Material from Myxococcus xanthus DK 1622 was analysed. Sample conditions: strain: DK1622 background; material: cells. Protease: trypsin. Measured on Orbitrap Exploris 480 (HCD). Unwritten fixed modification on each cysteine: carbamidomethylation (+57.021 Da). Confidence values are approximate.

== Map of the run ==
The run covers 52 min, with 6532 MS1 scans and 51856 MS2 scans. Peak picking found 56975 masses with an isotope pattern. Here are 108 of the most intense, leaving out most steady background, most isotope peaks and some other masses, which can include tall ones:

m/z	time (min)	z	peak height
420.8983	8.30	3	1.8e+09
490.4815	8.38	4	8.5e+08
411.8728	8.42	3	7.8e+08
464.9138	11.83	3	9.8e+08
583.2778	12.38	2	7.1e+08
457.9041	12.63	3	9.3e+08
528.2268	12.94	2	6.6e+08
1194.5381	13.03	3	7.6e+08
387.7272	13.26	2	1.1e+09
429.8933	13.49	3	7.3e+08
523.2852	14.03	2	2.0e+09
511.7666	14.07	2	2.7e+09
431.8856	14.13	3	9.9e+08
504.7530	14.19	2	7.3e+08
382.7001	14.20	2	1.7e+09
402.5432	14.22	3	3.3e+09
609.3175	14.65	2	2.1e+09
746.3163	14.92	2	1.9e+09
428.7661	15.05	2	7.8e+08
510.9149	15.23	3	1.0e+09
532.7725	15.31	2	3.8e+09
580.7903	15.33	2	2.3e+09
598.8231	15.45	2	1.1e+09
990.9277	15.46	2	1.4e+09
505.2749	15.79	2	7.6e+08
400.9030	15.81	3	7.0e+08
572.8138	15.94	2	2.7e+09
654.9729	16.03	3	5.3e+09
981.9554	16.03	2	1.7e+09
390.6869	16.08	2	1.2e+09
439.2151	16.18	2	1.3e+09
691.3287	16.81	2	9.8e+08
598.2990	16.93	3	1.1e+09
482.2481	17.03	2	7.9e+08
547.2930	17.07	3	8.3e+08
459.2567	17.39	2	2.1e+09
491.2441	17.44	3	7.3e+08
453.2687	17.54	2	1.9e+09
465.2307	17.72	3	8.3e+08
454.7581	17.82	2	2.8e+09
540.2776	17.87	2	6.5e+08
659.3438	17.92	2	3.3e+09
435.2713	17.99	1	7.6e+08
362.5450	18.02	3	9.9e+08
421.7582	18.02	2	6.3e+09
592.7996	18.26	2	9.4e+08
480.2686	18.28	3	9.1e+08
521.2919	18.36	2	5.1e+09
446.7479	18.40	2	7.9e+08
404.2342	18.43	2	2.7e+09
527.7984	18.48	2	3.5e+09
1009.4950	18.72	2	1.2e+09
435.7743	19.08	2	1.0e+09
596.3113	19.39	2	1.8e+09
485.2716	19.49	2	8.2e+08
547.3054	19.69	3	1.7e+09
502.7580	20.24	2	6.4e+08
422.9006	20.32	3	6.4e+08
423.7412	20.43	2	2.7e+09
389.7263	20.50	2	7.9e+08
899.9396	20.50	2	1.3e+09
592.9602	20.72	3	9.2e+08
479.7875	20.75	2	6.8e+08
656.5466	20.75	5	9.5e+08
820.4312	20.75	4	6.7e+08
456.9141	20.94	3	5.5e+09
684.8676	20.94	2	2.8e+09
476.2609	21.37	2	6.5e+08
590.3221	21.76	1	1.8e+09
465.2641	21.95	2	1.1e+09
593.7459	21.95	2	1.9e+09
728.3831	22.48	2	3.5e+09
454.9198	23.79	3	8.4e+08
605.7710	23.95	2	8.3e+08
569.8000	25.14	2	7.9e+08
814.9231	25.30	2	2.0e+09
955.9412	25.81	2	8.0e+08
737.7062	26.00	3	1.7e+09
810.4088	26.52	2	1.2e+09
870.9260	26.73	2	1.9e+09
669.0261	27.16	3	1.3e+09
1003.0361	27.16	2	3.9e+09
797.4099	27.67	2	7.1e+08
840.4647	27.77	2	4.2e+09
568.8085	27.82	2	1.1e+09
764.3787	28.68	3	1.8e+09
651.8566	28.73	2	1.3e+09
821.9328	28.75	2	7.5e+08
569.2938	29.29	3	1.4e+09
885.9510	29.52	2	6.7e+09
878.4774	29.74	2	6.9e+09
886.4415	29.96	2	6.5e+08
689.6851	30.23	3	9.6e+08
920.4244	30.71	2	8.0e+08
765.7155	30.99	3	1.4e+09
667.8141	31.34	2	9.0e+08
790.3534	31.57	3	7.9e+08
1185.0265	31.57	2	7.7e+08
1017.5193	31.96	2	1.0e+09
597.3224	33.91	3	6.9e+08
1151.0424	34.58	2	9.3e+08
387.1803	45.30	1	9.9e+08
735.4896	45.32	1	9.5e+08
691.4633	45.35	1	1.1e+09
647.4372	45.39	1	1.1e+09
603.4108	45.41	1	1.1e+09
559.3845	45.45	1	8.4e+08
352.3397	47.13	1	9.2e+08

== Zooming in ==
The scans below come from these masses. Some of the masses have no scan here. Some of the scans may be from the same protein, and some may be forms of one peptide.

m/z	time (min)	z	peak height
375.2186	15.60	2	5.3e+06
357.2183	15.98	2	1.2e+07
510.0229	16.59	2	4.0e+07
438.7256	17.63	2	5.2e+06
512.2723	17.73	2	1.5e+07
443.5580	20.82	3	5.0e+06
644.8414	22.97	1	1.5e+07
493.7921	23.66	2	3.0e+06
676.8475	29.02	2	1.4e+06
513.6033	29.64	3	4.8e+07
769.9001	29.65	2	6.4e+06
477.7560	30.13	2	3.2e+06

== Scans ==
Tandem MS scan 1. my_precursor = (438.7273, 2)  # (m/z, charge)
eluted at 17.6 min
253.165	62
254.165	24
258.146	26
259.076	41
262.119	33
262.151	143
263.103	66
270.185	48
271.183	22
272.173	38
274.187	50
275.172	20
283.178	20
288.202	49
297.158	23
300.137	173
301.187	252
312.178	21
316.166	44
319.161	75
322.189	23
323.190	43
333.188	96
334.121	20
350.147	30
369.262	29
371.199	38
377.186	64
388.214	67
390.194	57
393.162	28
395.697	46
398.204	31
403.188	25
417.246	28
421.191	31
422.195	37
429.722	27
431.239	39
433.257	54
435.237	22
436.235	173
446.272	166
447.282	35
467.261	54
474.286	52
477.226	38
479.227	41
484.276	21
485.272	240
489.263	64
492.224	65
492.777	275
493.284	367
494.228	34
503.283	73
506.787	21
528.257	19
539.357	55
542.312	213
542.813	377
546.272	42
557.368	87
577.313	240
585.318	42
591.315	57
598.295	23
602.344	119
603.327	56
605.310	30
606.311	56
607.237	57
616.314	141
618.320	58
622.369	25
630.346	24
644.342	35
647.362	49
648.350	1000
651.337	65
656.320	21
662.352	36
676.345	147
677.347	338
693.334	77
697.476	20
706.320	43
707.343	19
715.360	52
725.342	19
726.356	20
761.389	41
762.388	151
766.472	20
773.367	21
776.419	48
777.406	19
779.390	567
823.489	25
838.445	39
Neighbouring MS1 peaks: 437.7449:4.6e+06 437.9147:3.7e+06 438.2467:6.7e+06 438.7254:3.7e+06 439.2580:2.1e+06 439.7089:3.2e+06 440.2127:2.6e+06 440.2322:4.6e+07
Candidate peptides: {"PMAMLASR": 0.90}
From: Iron-containing redox enzyme family protein (MXAN_5957, Q1CZS9)
Ions assigned:
262.151  y2
333.188  y3
446.272  y4
577.313  y5
648.350  y6
779.390  y7
300.137  b3
429.722  precursor-H2O(2+)
316.166  AML internal

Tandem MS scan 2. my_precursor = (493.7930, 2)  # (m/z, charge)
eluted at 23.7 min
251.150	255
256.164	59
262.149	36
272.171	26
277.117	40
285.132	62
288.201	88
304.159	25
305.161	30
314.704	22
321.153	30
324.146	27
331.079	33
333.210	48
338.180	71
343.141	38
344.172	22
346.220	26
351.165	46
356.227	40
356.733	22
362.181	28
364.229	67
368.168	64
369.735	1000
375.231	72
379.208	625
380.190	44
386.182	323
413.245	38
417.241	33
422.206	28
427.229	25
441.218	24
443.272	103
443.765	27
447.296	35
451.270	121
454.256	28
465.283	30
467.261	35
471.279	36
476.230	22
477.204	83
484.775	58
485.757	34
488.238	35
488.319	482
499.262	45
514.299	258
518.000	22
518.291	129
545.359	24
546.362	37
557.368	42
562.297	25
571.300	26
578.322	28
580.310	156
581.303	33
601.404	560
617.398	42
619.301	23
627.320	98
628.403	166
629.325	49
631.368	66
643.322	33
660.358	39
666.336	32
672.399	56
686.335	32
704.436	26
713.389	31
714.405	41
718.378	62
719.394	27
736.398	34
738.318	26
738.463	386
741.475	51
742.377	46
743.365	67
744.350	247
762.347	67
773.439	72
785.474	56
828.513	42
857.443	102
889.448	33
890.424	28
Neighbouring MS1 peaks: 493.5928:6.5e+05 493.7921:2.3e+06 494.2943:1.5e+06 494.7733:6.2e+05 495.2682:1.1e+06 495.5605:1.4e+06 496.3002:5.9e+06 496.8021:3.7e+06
Candidate peptides: {"TFHLLLSR": 0.99}
From: Iron-containing redox enzyme family protein (MXAN_5957, Q1CZS9)
Ions assigned:
262.149  y2
375.231  y3
488.319  y4
601.404  y5
738.463  y6
369.735  y6(2+)
443.272  y7(2+)
386.182  b3
499.262  b4
368.168  b3-H2O

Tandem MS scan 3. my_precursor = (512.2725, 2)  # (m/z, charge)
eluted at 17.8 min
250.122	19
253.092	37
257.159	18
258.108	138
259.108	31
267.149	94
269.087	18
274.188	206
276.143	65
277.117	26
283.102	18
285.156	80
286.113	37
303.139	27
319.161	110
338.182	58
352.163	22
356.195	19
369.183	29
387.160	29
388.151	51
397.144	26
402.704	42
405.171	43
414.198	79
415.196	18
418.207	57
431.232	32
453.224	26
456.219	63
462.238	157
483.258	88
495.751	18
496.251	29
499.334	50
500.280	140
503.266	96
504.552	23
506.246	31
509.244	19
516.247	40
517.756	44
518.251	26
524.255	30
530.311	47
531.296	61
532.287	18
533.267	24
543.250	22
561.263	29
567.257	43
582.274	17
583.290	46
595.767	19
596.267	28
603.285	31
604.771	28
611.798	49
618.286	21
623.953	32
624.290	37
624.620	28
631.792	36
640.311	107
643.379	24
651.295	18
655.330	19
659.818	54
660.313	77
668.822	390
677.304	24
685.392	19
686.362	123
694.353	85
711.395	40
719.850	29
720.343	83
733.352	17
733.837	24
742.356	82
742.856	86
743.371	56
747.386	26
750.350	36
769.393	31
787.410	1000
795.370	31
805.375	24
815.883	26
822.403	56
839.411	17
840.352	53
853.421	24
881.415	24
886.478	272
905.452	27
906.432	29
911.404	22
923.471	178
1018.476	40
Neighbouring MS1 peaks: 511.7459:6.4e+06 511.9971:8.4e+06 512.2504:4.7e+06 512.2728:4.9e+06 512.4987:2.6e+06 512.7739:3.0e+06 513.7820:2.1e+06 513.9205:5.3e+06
Candidate peptides: {"HVTWPEVR": 0.99}
From: Iron-containing redox enzyme family protein (MXAN_5957, Q1CZS9)
Ions assigned:
274.188  y2
500.280  y4
686.362  y5
787.410  y6
886.478  y7
338.182  b3
750.350  b6
257.159  y2-NH3
483.258  y4-NH3
769.393  y6-H2O
506.246  b4-H2O
503.266  precursor-H2O(2+)
Likely co-fragmented peptide: GVQEFFGGGNQPDRVHDGK (4+), giving b3 285.156, y3 319.161, b4 414.198, y4 456.219, b5 561.263, y6 711.395, y8 923.471

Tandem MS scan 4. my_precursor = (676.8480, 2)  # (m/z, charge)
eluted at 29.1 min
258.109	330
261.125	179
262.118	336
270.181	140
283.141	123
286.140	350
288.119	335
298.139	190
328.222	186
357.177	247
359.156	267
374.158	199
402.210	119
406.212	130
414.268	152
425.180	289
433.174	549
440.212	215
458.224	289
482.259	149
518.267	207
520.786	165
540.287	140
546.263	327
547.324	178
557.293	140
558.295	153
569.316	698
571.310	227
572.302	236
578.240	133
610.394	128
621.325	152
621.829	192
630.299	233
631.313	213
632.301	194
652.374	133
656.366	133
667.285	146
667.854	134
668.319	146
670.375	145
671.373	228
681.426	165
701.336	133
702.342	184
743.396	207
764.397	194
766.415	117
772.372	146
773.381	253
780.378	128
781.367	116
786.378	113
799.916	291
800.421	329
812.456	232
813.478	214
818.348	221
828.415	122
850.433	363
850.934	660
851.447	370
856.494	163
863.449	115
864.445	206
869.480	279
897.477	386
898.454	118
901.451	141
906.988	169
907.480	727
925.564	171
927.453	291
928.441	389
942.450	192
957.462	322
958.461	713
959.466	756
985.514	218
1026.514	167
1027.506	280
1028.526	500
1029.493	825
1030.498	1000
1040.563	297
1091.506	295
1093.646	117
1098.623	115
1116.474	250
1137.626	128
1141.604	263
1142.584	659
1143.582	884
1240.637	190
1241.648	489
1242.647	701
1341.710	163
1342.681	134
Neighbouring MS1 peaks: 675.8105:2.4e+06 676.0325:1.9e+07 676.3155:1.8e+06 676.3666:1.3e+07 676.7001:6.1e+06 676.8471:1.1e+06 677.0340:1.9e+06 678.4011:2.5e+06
Candidate peptides: unknown
Seems to contain ions of: TLLTADAVVIAGQAASHCVK (3+), giving b3 328.222, y3 406.212, y5 630.299, y6 701.336, y7 772.372, y9 957.462

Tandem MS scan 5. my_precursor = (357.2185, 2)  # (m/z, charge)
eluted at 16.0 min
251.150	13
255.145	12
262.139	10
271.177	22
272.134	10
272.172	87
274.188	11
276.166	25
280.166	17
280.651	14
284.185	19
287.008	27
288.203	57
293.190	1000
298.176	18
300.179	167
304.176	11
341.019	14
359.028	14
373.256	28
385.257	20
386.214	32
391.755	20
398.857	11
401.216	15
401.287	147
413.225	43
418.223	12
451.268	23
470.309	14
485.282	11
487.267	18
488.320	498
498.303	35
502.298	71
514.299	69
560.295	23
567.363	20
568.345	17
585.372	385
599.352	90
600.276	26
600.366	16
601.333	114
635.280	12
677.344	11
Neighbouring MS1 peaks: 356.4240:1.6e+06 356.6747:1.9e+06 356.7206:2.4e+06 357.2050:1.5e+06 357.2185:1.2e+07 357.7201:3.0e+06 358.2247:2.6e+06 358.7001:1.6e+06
Candidate peptides: {"GAPSLIR": 0.85}
From: Iron-containing redox enzyme family protein (MXAN_5957, Q1CZS9)
Ions assigned:
288.203  y2
401.287  y3
488.320  y4
585.372  y5
293.190  y5(2+)
271.177  y2-NH3
470.309  y4-H2O
567.363  y5-H2O
568.345  y5-NH3
284.185  y5-H2O(2+)
280.166  PSL-H2O internal
298.176  PSL internal

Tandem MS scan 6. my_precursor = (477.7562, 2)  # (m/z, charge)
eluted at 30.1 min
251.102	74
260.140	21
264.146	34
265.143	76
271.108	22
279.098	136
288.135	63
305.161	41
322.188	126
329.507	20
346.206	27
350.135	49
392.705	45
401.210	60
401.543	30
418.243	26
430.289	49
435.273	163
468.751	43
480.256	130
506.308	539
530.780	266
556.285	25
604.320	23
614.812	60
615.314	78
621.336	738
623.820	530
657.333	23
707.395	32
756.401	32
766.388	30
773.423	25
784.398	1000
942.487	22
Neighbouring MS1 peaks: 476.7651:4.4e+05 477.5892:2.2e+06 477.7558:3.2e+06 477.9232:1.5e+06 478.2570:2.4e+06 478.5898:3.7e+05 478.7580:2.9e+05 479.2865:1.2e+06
Candidate peptides: {"GLYDALFR": 0.99}
From: Iron-containing redox enzyme family protein (MXAN_5957, Q1CZS9)
Ions assigned:
322.188  y2
435.273  y3
506.308  y4
621.336  y5
784.398  y6
392.705  y6(2+)
305.161  y2-NH3
418.243  y3-NH3
766.388  y6-H2O
615.314  b6-H2O
468.751  precursor-H2O(2+)
251.102  YD-CO internal
279.098  YD internal
350.135  YDA internal

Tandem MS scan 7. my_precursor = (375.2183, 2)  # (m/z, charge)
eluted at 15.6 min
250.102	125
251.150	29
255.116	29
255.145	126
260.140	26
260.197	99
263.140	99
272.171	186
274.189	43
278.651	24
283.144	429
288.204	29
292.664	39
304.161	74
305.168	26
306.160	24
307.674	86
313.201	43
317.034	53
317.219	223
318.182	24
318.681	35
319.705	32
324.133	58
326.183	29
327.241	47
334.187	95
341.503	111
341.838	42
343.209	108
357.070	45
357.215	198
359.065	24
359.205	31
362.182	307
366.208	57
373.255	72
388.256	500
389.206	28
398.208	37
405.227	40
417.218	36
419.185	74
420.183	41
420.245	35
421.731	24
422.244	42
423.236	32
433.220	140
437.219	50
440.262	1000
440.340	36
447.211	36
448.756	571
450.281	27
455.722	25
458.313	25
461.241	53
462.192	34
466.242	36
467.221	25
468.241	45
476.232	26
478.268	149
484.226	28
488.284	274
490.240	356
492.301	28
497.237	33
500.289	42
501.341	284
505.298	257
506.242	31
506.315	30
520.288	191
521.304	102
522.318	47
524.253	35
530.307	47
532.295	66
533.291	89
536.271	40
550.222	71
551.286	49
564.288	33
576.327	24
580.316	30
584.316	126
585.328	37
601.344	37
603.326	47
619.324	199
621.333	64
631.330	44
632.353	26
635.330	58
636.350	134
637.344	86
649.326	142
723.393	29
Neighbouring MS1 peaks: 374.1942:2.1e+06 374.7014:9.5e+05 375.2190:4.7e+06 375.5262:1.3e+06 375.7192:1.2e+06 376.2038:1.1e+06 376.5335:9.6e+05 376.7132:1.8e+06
Candidate peptides: {"(pyro)-QHIAGLK": 0.99}
From: Iron-containing redox enzyme family protein (MXAN_5957, Q1CZS9)
Ions assigned:
260.197  y2
317.219  y3
388.256  y4
501.341  y5
319.705  y6(2+)
362.182  b3
433.220  b4
490.240  b5
603.326  b6
334.187  a3
405.227  a4

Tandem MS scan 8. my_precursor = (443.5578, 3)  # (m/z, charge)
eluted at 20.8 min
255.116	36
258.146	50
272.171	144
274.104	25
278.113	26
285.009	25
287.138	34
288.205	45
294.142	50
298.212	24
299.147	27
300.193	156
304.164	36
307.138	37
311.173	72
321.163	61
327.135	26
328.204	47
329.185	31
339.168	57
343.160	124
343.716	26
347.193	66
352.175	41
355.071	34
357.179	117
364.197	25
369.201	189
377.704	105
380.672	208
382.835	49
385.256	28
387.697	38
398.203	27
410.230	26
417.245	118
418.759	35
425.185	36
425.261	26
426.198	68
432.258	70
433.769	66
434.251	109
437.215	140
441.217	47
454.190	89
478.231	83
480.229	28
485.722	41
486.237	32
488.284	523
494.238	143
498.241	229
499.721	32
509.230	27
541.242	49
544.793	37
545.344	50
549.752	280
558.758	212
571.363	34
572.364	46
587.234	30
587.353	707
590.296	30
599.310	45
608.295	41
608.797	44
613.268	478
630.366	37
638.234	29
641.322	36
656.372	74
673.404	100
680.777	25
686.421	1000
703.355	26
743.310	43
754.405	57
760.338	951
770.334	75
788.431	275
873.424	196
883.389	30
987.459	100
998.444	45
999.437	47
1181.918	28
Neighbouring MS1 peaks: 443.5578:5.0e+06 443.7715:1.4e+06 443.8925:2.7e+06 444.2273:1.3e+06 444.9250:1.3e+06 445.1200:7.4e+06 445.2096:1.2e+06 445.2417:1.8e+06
Candidate peptides: {"LVENIFDEHGR": 0.99}
From: Iron-containing redox enzyme family protein (MXAN_5957, Q1CZS9)
Ions assigned:
369.201  y3
498.241  y4
613.268  y5
307.138  y5(2+)
760.338  y6
380.672  y6(2+)
873.424  y7
437.215  y7(2+)
987.459  y8
494.238  y8(2+)
558.758  y9(2+)
608.295  y10(2+)
352.175  y3-NH3
480.229  y4-H2O
743.310  y6-NH3
485.722  y8-NH3(2+)
549.752  y9-H2O(2+)
339.168  ENI-H2O internal
343.160  VEN internal
357.179  ENI internal
608.797  y10(2+) M+1

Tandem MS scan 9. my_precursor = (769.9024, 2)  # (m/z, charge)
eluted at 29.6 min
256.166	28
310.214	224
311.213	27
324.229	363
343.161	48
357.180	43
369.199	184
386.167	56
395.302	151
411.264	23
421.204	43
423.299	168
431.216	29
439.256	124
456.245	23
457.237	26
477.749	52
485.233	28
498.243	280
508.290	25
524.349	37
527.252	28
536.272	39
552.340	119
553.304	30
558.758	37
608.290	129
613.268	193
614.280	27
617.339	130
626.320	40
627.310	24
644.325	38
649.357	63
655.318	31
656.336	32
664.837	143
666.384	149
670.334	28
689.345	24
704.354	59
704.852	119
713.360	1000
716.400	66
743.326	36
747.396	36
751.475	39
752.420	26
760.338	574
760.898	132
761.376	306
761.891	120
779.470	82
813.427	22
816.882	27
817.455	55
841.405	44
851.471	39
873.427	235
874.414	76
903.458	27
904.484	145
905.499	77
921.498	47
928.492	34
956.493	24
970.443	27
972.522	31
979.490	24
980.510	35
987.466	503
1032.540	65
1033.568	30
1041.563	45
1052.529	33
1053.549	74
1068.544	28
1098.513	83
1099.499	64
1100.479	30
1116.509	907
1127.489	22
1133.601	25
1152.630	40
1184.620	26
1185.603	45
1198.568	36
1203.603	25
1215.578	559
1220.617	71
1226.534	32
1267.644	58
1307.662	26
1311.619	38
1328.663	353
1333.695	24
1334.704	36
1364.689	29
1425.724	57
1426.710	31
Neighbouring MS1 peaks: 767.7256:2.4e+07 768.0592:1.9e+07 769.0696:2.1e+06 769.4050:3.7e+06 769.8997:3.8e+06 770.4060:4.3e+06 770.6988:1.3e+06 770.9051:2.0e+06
Relative to scan 8, this peptide measures about 210.14 Da heavier. The peaks in common include that scan's y3, y4, y5, y6, y7, y8, y9(2+) and y10(2+).
Candidate peptides: {"LPLVENIFDEHGR": 0.99}
From: Iron-containing redox enzyme family protein (MXAN_5957, Q1CZS9)
Ions assigned:
369.199  y3
498.243  y4
613.268  y5
760.338  y6
873.427  y7
987.466  y8
1116.509  y9
558.758  y9(2+)
1215.578  y10
608.290  y10(2+)
1328.663  y11
664.837  y11(2+)
1425.724  y12
713.360  y12(2+)
324.229  b3
423.299  b4
552.340  b5
666.384  b6
779.470  b7
1041.563  b9
1307.662  b11
1364.689  b12
970.443  y8-NH3
485.233  y8-H2O(2+)
704.354  y12-H2O(2+)
704.852  y12-NH3(2+)
649.357  b6-NH3
395.302  a4
524.349  a5
751.475  a7
760.898  precursor-H2O(2+)
310.214  PLV internal
343.161  VEN internal
439.256  PLVE internal
456.245  LVEN internal
Likely co-fragmented peptide: QVESTVQSLLSTQSTVSQLNR (3+), giving b3 357.180, y5 617.339, b6 644.325, y7 817.455, y8 904.484, y9 1032.540, y11 1220.617

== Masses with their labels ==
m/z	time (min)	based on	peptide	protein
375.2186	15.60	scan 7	(pyro)-QHIAGLK	Iron-containing redox enzyme family protein (Q1CZS9)
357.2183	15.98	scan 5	GAPSLIR	Iron-containing redox enzyme family protein (Q1CZS9)
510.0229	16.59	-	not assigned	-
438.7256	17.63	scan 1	PMAMLASR	Iron-containing redox enzyme family protein (Q1CZS9)
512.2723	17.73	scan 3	HVTWPEVR	Iron-containing redox enzyme family protein (Q1CZS9)
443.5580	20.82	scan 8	LVENIFDEHGR	Iron-containing redox enzyme family protein (Q1CZS9)
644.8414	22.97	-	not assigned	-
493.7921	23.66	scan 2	TFHLLLSR	Iron-containing redox enzyme family protein (Q1CZS9)
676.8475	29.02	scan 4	not assigned	-
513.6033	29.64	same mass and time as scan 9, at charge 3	LPLVENIFDEHGR	Iron-containing redox enzyme family protein (Q1CZS9)
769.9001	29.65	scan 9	LPLVENIFDEHGR	Iron-containing redox enzyme family protein (Q1CZS9)
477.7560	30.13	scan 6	GLYDALFR	Iron-containing redox enzyme family protein (Q1CZS9)

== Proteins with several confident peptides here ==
- Scans 1, 2, 3, 5, 6, 7, 8 and 9: 8 peptides of Iron-containing redox enzyme family protein (MXAN_5957, Q1CZS9). These scans cover residues 2-8, 14-20, 61-68, 76-88, 98-105, 116-123 and 221-228 of its 235 residues.